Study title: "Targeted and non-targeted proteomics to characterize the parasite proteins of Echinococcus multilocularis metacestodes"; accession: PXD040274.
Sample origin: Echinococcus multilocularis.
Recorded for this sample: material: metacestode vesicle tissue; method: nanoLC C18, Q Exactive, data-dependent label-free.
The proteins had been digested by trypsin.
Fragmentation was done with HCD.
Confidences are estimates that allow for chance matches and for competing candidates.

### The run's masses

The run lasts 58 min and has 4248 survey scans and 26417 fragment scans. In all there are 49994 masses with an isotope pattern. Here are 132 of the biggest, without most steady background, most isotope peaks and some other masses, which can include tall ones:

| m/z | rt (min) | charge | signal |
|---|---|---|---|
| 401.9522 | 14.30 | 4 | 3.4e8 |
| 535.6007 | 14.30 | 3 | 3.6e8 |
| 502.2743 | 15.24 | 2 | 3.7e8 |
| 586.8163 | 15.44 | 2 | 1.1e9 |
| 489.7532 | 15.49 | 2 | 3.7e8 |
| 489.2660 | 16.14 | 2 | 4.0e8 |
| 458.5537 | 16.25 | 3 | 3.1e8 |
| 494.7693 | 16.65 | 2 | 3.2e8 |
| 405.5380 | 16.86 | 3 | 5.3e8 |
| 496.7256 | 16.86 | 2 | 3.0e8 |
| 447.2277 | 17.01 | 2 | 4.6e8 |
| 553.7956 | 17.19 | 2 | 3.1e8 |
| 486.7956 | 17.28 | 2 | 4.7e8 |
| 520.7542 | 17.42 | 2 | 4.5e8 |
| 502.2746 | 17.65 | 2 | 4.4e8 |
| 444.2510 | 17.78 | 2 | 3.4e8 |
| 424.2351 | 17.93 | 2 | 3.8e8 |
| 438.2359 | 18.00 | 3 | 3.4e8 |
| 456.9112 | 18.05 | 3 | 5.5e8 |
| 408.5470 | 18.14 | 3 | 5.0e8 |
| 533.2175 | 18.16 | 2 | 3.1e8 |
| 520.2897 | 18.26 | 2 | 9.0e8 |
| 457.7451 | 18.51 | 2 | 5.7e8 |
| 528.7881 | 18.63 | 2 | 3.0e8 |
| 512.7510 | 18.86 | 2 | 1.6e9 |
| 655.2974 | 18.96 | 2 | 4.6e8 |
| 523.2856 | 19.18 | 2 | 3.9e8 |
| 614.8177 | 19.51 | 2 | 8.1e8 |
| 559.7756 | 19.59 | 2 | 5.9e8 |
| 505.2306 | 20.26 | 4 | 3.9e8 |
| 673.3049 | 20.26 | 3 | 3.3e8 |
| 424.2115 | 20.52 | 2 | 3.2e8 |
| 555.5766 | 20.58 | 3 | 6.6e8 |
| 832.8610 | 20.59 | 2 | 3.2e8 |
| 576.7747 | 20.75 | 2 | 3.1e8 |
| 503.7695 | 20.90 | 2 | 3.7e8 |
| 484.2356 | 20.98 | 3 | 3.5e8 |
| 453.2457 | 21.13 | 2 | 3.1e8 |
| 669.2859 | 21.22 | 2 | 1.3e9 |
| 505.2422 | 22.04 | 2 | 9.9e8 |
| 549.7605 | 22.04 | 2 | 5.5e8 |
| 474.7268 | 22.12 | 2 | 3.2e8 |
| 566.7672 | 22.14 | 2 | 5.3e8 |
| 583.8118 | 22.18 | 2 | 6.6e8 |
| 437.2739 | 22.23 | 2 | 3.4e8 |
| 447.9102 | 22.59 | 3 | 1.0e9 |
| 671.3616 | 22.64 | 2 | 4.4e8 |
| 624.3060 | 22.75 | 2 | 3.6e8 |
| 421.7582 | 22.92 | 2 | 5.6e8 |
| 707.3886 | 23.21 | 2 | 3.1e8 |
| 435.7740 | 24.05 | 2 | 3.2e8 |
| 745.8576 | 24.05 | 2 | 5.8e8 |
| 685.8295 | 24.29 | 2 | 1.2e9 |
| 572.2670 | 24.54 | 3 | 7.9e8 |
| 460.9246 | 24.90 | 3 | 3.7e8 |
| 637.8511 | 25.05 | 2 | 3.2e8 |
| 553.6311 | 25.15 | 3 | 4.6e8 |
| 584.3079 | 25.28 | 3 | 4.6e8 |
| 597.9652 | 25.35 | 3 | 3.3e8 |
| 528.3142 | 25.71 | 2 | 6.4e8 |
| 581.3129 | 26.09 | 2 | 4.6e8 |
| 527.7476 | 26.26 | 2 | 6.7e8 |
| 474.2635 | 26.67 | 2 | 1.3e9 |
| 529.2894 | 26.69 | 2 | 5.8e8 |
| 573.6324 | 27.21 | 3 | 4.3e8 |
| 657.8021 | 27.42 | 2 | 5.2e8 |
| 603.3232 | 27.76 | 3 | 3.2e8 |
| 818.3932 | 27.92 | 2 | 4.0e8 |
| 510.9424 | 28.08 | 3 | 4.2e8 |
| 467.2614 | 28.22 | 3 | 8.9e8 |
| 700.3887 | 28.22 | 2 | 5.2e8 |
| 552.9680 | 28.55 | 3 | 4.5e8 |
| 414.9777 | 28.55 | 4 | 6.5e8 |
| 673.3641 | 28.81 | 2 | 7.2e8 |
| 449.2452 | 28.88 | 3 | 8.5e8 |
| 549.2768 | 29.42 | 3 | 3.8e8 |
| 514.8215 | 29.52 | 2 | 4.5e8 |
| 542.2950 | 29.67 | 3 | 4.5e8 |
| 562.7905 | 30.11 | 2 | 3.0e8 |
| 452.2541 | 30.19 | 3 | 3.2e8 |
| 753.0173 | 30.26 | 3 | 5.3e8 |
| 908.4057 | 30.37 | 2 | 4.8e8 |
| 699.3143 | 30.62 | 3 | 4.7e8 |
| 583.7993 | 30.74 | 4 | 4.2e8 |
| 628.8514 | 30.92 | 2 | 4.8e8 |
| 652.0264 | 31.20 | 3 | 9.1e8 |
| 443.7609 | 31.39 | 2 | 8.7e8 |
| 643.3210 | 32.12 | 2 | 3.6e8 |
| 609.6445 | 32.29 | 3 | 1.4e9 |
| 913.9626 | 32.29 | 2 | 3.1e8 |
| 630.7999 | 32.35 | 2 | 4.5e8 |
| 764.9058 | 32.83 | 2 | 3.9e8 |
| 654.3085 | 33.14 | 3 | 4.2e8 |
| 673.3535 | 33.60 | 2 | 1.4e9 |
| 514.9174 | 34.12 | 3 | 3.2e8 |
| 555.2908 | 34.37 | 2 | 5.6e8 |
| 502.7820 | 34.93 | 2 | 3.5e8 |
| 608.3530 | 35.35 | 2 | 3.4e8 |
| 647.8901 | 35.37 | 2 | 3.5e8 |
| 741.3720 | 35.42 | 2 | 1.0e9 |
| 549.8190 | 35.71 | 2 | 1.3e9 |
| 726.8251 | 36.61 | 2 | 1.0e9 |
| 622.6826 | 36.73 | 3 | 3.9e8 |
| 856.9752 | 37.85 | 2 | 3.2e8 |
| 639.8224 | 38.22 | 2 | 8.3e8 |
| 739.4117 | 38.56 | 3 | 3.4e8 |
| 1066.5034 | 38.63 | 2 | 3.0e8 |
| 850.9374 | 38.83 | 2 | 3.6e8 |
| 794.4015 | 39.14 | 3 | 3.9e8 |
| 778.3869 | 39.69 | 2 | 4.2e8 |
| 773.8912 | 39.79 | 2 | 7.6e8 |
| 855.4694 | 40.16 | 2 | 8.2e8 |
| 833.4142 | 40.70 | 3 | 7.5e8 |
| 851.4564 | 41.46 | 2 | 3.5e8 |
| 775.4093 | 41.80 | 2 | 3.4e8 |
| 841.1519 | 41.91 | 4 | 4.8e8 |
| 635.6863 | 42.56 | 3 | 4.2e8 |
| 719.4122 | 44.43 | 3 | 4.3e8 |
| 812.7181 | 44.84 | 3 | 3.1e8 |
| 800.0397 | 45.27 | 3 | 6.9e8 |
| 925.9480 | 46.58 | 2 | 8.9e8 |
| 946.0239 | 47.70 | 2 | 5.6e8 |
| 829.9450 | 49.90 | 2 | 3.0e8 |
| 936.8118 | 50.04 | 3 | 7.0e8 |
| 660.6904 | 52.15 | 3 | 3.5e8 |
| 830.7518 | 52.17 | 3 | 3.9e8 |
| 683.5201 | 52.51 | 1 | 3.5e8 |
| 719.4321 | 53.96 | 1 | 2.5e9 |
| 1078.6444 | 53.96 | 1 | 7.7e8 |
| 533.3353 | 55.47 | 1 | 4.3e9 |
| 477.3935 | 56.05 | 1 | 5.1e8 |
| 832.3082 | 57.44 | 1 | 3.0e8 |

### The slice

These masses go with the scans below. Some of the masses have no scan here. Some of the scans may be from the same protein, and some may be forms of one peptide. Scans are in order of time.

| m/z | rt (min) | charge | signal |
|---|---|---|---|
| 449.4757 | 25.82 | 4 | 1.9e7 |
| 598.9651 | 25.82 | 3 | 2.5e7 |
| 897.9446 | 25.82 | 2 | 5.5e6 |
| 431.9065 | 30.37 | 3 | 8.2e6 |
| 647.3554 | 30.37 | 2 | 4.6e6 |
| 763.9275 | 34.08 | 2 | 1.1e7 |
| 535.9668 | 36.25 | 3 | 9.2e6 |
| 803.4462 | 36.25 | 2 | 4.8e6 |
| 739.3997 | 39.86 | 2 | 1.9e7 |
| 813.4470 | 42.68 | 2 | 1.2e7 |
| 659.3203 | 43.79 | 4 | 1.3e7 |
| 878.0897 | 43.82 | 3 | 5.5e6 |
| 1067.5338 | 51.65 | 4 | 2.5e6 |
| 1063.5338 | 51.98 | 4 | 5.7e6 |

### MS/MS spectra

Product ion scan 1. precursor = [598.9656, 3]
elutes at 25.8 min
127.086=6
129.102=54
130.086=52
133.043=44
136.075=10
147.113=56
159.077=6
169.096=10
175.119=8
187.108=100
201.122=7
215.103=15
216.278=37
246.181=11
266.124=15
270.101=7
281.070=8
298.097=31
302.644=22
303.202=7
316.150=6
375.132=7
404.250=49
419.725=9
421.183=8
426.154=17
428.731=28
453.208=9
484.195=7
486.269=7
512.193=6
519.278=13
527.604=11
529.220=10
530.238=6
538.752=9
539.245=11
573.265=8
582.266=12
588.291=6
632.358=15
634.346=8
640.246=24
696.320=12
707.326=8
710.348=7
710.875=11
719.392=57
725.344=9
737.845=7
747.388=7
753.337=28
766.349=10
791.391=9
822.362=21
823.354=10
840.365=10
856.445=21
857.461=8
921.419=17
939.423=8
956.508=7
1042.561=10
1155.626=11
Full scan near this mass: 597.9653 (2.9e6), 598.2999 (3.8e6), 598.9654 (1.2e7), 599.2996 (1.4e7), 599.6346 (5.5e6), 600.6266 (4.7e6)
Identified fragments:
129.102 → y1-18
130.086 → y1-17
133.043 → imm C(cam)
147.113 → y1
159.077 → internal TG
187.108 → a2
201.122 → internal LS
215.103 → b2
246.181 → y2
266.124 → internal HQ
270.101 → internal C(cam)H-28
298.097 → internal C(cam)H
303.202 → y3
316.150 → internal SLD
375.132 → b3
404.250 → y4
419.725 → y8-18^2
426.154 → internal C(cam)HQ
428.731 → y8^2
453.208 → internal HSLD
484.195 → a4
512.193 → b4
519.278 → y5
530.238 → b9-17^2
538.752 → b9^2
573.265 → b10-18^2
582.266 → b10^2
632.358 → y6
640.246 → b5
696.320 → b12^2
710.875 → y13^2
719.392 → y7
725.344 → a6
737.845 → b13-18^2
753.337 → b6
766.349 → b14-18^2
822.362 → b7-18
823.354 → b7-17
840.365 → b7
856.445 → y8
921.419 → b8-18
939.423 → b8
1042.561 → y10
1155.626 → y11
Top hit: DVC(cam)HQLSVHSLDTGVK
Match probability: 99%

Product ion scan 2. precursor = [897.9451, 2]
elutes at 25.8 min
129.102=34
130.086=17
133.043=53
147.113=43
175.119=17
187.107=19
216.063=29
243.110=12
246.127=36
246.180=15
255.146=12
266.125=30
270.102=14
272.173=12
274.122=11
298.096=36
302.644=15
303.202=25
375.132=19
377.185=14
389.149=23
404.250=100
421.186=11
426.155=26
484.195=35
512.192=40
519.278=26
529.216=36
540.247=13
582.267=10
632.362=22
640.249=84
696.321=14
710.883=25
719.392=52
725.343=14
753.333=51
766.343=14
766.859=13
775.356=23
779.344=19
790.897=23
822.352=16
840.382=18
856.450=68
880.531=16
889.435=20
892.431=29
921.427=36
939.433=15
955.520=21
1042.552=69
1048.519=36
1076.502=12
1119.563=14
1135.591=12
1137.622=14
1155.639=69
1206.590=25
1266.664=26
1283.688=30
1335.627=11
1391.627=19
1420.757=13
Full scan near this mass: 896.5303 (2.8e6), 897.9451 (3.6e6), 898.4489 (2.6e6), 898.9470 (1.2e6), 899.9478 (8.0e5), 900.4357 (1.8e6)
Same neutral mass as scan 1, at another charge and at about the same time. The peaks in common include that scan's y4, y5, y6, y7, y8, y10, y11 and y13^2.
Identified fragments:
129.102 → y1-18
130.086 → y1-17
133.043 → imm C(cam)
147.113 → y1
187.107 → a2
246.180 → y2
266.125 → internal HQ
270.102 → internal C(cam)H-28
298.096 → internal C(cam)H
303.202 → y3
375.132 → b3
404.250 → y4
426.155 → internal C(cam)HQ
484.195 → a4
512.192 → b4
519.278 → y5
582.267 → b10^2
632.362 → y6
640.249 → b5
696.321 → b12^2
710.883 → y13^2
719.392 → y7
725.343 → a6
753.333 → b6
766.343 → b14-18^2
775.356 → b14^2
790.897 → y14^2
822.352 → b7-18
856.450 → y8
889.435 → parent-17^2
921.427 → b8-18
939.433 → b8
955.520 → y9
1042.552 → y10
1076.502 → b9
1137.622 → y11-18
1155.639 → y11
1266.664 → y12-17
1283.688 → y12
1391.627 → b12
1420.757 → y13
Top hit: DVC(cam)HQLSVHSLDTGVK
Match probability: 99%

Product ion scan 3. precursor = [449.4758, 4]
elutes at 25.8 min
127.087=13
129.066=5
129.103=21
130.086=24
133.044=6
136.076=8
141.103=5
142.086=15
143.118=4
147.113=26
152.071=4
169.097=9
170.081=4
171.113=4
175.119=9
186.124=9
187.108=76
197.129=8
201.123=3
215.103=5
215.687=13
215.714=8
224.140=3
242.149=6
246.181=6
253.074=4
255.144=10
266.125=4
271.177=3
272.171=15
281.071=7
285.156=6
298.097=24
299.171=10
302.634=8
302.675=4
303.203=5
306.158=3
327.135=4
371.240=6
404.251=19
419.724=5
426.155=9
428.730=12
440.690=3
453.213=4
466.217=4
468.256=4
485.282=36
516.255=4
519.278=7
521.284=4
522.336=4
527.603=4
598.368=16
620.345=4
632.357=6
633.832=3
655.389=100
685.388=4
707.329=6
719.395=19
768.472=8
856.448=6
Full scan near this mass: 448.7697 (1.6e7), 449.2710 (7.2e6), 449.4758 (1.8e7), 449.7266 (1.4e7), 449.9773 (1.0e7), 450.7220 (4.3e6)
The same neutral mass as scan 1, at another charge and at about the same time. The peaks in common include scan 1's y2, y3, y4, y5, y6, y7, y8 and y8^2.
Identified fragments:
129.103 → y1-18
130.086 → y1-17
133.044 → imm C(cam)
147.113 → y1
187.108 → a2
215.103 → b2
246.181 → y2
303.203 → y3
404.251 → y4
419.724 → y8-18^2
426.155 → internal C(cam)HQ
428.730 → y8^2
453.213 → internal HSLD
519.278 → y5
527.603 → y14^3
632.357 → y6
719.395 → y7
856.448 → y8
Top hit: DVC(cam)HQLSVHSLDTGVK
Match probability: 99%
Looks chimeric with: GAIGINVPR, charge 2, m/z 448.77; its peaks: b2 129.066, y1 175.119, b3 242.149, y2 272.171, b4 299.171, y3 371.240, y4 485.282, y5 598.368, y6 655.389, y7 768.472

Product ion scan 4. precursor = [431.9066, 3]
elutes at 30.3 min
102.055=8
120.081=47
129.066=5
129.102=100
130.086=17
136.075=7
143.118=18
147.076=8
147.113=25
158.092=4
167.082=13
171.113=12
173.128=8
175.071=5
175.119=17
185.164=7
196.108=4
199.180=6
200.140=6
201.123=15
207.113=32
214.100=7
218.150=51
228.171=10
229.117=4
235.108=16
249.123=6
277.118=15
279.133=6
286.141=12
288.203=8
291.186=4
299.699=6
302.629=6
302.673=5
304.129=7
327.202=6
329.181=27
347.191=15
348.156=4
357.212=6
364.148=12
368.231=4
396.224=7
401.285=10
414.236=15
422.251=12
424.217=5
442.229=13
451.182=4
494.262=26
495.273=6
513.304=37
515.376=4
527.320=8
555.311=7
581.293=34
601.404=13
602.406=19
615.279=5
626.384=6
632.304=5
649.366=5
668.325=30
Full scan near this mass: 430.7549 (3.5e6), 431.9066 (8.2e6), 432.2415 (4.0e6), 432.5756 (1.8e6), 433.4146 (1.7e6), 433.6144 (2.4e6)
Identified fragments:
102.055 → imm E
120.081 → imm F
129.102 → y1-18
130.086 → y1-17
147.113 → y1
200.140 → y2-18
201.123 → y2-17
218.150 → y2
228.171 → b2
286.141 → internal GLD
329.181 → y3-18
347.191 → y3
348.156 → internal FEA
357.212 → b7^2
364.148 → internal SFE
414.236 → internal KGLD
451.182 → internal SSFE
494.262 → y4
513.304 → b5
581.293 → y5
626.384 → b6
668.325 → y6
Top hit: VKGLDLSSFEAK
Match probability: 99%

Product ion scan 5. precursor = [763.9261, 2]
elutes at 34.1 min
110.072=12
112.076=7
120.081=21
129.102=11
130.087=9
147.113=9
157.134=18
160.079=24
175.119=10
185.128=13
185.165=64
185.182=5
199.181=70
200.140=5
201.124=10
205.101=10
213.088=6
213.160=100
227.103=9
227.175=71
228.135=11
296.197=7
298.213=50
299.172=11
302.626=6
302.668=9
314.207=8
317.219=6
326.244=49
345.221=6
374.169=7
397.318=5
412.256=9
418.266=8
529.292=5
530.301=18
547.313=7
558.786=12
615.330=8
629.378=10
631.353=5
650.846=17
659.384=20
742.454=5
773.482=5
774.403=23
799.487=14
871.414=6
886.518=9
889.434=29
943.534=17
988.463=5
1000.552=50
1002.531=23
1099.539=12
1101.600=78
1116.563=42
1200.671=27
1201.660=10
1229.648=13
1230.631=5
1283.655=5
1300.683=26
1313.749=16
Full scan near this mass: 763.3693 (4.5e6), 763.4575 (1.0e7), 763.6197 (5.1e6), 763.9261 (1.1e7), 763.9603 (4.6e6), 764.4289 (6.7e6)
Identified fragments:
129.102 → y1-18
130.087 → y1-17
147.113 → y1
199.181 → a2
227.175 → b2
298.213 → b3
299.172 → internal AIN
412.256 → internal IAIN
558.786 → y9^2
615.330 → y10^2
650.846 → y11^2
659.384 → y5
774.403 → y6
889.434 → y7
1099.539 → y9-17
1116.563 → y9
1229.648 → y10
1283.655 → y11-17
1300.683 → y11
Top hit: LIAINLDDLNREK
Match probability: 90%

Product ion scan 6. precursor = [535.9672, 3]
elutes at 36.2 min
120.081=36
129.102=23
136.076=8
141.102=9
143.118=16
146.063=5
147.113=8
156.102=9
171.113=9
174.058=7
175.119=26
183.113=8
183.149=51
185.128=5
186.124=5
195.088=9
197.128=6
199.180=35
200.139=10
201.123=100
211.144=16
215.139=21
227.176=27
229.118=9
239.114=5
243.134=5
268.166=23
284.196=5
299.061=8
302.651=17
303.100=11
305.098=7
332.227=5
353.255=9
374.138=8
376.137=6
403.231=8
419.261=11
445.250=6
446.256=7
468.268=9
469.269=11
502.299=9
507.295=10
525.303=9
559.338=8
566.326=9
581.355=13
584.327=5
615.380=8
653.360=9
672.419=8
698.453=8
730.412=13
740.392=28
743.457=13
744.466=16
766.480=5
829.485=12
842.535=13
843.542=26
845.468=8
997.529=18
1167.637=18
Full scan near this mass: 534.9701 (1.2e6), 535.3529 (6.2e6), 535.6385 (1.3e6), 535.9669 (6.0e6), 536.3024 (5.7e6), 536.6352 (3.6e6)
Identified fragments:
120.081 → imm F
129.102 → y1-18
147.113 → y1
201.123 → a2
229.118 → b2
268.166 → internal PIG
284.196 → internal IGI
332.227 → y3
419.261 → y4
525.303 → internal PIGIGS
566.326 → y5
584.327 → y12^2
653.360 → y6
740.392 → y7
997.529 → y10
1167.637 → y12
Top hit: DIPIGIGSISSFSGKK
Match probability: 99%
Looks chimeric with: EIVDLVLDR, charge 2, m/z 536.31; its peaks: y1 175.119, b2 243.134, y3 403.231, y4 502.299, y5 615.380, y6 730.412

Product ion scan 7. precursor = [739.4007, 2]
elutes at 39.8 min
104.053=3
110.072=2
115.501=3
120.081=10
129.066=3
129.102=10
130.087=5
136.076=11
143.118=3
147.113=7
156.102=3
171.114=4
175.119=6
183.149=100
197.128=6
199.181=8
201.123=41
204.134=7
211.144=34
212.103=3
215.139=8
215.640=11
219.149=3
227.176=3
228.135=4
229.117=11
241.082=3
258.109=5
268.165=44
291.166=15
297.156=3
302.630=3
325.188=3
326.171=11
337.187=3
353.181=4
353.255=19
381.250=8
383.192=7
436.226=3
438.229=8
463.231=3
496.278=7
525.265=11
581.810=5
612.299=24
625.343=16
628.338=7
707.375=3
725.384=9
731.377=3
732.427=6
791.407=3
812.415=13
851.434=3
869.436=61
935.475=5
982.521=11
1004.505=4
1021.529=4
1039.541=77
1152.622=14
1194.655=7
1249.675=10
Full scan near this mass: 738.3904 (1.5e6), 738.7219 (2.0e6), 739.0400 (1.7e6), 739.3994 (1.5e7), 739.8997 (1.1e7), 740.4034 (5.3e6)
Compared with scan 6, the neutral mass is about 128.09 Da lighter. Recurring here: that scan's b2 and y1. Moved by the same mass: scan 6's y3 to 204.134 (y2 here), y4 to 291.166 (y3 here), y6 to 525.265 (y5 here), y7 to 612.299 (y6 here), y10 to 869.436 (y9 here).
Identified fragments:
120.081 → imm F
129.102 → y1-18
130.087 → y1-17
143.118 → internal IG-28
147.113 → y1
171.114 → internal IG
183.149 → internal IP-28
201.123 → a2
204.134 → y2
211.144 → internal IP
228.135 → internal GIG
229.117 → b2
268.165 → internal PIG
291.166 → y3
326.171 → b3
381.250 → internal IPIG
496.278 → b5
525.265 → y5
612.299 → y6
625.343 → y13^2
707.375 → y7-18
725.384 → y7
812.415 → y8
869.436 → y9
982.521 → y10
1021.529 → y11-18
1039.541 → y11
1152.622 → y12
1249.675 → y13
Top hit: DIPIGIGSISSFSGK
Match probability: 99%

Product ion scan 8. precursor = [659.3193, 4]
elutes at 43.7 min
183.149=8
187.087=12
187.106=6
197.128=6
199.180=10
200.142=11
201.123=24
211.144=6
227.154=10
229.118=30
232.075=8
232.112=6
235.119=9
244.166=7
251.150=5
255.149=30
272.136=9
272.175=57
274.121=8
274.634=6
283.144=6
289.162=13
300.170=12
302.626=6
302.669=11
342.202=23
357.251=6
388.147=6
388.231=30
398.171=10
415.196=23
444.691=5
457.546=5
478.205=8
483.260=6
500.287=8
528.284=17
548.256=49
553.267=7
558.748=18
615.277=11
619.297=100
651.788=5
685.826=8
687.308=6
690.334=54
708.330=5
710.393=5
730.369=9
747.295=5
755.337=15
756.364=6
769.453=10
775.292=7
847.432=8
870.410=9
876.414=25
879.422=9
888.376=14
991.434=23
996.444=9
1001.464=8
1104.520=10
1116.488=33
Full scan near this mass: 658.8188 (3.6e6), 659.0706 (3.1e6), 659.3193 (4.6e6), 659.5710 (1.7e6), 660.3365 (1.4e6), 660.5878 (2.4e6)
Identified fragments:
183.149 → internal IP-28
201.123 → internal ID-28
211.144 → internal IP
229.118 → internal ID
232.075 → internal AC(cam)
235.119 → internal PH
272.136 → y2-17
272.175 → a2
274.121 → internal C(cam)L
274.634 → y4^2
289.162 → y2
300.170 → b2
342.202 → internal IDL
388.231 → y3
415.196 → b3
478.205 → internal PHNE
500.287 → a4
528.284 → b4
548.256 → y4
619.297 → y5
690.334 → y6
708.330 → b11^2
756.364 → b12-17^2
775.292 → internal PHNEHC(cam)
870.410 → b14-17^2
876.414 → y7
991.434 → y8
996.444 → y16^2
1104.520 → y9
Top hit: WIDLIPHNEHC(cam)LLDWAAC(cam)VNR as its M+2 isotope
Match probability: 98%

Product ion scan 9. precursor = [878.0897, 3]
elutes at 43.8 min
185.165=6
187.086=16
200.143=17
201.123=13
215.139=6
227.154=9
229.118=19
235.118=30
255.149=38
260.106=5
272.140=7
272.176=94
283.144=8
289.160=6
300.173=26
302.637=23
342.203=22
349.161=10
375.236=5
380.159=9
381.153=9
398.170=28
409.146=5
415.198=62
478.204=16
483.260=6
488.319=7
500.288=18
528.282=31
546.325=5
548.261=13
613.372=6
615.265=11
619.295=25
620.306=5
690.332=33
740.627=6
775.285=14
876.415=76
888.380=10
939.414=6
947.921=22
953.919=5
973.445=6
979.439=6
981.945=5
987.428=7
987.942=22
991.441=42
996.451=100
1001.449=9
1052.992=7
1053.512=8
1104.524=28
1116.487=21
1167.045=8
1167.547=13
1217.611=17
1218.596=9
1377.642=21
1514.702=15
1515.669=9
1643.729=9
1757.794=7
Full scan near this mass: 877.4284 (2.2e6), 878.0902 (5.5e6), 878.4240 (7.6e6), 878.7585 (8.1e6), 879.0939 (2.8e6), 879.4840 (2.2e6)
Identified fragments:
201.123 → internal ID-28
229.118 → internal ID
235.118 → internal PH
260.106 → internal C(cam)V
272.176 → a2
289.160 → y2
300.173 → b2
342.203 → internal IDL
349.161 → internal PHN
381.153 → internal HNE
415.198 → b3
478.204 → internal PHNE
500.288 → a4
528.282 → b4
548.261 → y4
615.265 → internal PHNEH
619.295 → y5
690.332 → y6
876.415 → y7
939.414 → y15-17^2
947.921 → y15^2
987.942 → y16-17^2
991.441 → y8
996.451 → y16^2
1052.992 → y17^2
1104.524 → y9
1167.045 → y19^2
1167.547 → y19^2 M+1
1217.611 → y10
1377.642 → y11
1514.702 → y12
1643.729 → y13
1757.794 → y14
Top hit: WIDLIPHNEHC(cam)LLDWAAC(cam)VNR
Match probability: 99%

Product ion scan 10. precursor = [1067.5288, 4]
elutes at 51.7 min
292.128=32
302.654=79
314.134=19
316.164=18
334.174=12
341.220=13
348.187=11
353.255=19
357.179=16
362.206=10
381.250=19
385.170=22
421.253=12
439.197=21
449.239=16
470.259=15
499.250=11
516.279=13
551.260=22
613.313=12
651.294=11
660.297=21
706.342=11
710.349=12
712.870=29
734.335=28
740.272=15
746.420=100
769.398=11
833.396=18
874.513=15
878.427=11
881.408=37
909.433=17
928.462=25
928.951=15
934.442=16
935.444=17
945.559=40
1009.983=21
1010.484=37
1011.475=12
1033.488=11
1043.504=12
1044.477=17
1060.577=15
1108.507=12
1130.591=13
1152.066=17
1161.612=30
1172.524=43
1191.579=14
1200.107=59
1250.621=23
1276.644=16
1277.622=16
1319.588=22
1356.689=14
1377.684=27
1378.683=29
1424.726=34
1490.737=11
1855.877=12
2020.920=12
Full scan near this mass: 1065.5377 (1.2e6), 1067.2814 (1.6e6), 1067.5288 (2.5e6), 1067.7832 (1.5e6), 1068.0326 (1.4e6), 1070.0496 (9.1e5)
Identified fragments:
292.128 → internal YQ
316.164 → internal FVS-18
334.174 → internal FVS
348.187 → internal SFL
362.206 → internal FLT
381.250 → internal PGII
421.253 → y3
439.197 → internal FYQ
449.239 → internal SFLT
651.294 → b10-18^2
660.297 → b10^2
706.342 → a6
734.335 → b6
746.420 → y6
874.513 → y7
881.408 → b7
928.462 → y16^2
945.559 → y8
1009.983 → y17^2
1010.484 → y17^2 M+1
1044.477 → b8
1060.577 → y9
1161.612 → y10
1172.524 → b9
1191.579 → y21-17^2
1200.107 → y21^2
1250.621 → y22^2
1276.644 → y11
1319.588 → b10
1377.684 → y12
1378.683 → y12 M+1
1855.877 → y16
Top hit: KEDTM(ox)IFYQFVSFLTPGIIYSYDLTDTDAKPEVVFR as its M+2 isotope
Match probability: 90%

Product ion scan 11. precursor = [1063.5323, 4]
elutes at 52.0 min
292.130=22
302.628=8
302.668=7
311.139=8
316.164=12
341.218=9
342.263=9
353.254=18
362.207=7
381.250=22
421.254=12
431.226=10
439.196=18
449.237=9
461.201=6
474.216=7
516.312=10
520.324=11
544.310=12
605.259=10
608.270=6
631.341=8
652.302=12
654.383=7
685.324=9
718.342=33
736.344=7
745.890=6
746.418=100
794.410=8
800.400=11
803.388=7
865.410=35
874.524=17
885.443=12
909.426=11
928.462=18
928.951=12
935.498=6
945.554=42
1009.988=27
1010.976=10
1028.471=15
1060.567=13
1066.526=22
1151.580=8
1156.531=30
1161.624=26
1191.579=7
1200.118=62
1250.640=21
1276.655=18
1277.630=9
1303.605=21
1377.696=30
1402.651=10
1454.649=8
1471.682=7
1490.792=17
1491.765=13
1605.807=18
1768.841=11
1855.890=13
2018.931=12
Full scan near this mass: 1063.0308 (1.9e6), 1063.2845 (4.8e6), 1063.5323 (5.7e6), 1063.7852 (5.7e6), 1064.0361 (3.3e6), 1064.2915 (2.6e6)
Identified fragments:
292.130 → internal YQ
311.139 → internal FY
362.207 → internal FLT
381.250 → internal PGII
421.254 → y3
439.196 → internal FYQ
449.237 → internal SFLT
474.216 → b4
520.324 → y4
544.310 → internal PGIIY
605.259 → b5
631.341 → internal PGIIYS
652.302 → b10^2
718.342 → b6
736.344 → b12-18^2
745.890 → y13^2
746.418 → y6
794.410 → y14-18^2
800.400 → y21^3
865.410 → b7
874.524 → y7
928.462 → y16^2
945.554 → y8
1009.988 → y17^2
1028.471 → b8
1060.567 → y9
1066.526 → y18^2
1151.580 → y20^2
1156.531 → b9
1161.624 → y10
1191.579 → y21-17^2
1200.118 → y21^2
1250.640 → y22^2
1276.655 → y11
1303.605 → b10
1377.696 → y12
1402.651 → b11
1471.682 → b12-18
1490.792 → y13
1605.807 → y14
1768.841 → y15
1855.890 → y16
2018.931 → y17
Top hit: KEDTMIFYQFVSFLTPGIIYSYDLTDTDAKPEVVFR as its M+2 isotope
Match probability: 99%

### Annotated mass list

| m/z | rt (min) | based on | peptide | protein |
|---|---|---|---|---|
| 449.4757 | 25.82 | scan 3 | DVC(cam)HQLSVHSLDTGVK | Prolyl endopeptidase (A0A068YA74) |
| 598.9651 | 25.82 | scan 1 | DVC(cam)HQLSVHSLDTGVK | Prolyl endopeptidase (A0A068YA74) |
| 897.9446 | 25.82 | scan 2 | DVC(cam)HQLSVHSLDTGVK | Prolyl endopeptidase (A0A068YA74) |
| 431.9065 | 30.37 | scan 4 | VKGLDLSSFEAK | Prolyl endopeptidase (A0A068YA74) |
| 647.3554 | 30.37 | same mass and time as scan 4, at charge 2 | VKGLDLSSFEAK | Prolyl endopeptidase (A0A068YA74) |
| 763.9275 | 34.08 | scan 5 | LIAINLDDLNREK | Prolyl endopeptidase (A0A068YA74) |
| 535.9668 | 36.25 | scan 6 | DIPIGIGSISSFSGKK | Prolyl endopeptidase (A0A068YA74) |
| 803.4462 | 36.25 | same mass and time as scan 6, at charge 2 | DIPIGIGSISSFSGKK | Prolyl endopeptidase (A0A068YA74) |
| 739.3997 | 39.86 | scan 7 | DIPIGIGSISSFSGK | Prolyl endopeptidase (A0A068YA74) |
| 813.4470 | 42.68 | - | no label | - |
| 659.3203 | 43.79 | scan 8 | WIDLIPHNEHC(cam)LLDWAAC(cam)VNR as its M+2 isotope | Prolyl endopeptidase (A0A068YA74) |
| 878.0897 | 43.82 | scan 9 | WIDLIPHNEHC(cam)LLDWAAC(cam)VNR | Prolyl endopeptidase (A0A068YA74) |
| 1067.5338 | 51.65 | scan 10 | KEDTM(ox)IFYQFVSFLTPGIIYSYDLTDTDAKPEVVFR as its M+2 isotope | Prolyl endopeptidase (A0A068YA74) |
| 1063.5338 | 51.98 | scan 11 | KEDTMIFYQFVSFLTPGIIYSYDLTDTDAKPEVVFR as its M+2 isotope | Prolyl endopeptidase (A0A068YA74) |

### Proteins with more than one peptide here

- Scans 1, 2, 3, 4, 5, 6, 7, 8, 9, 10 and 11: 7 peptides of Prolyl endopeptidase (A0A068YA74). These scans cover residues 312-345, 355-370, 373-423 and 426-437 of its 710 residues.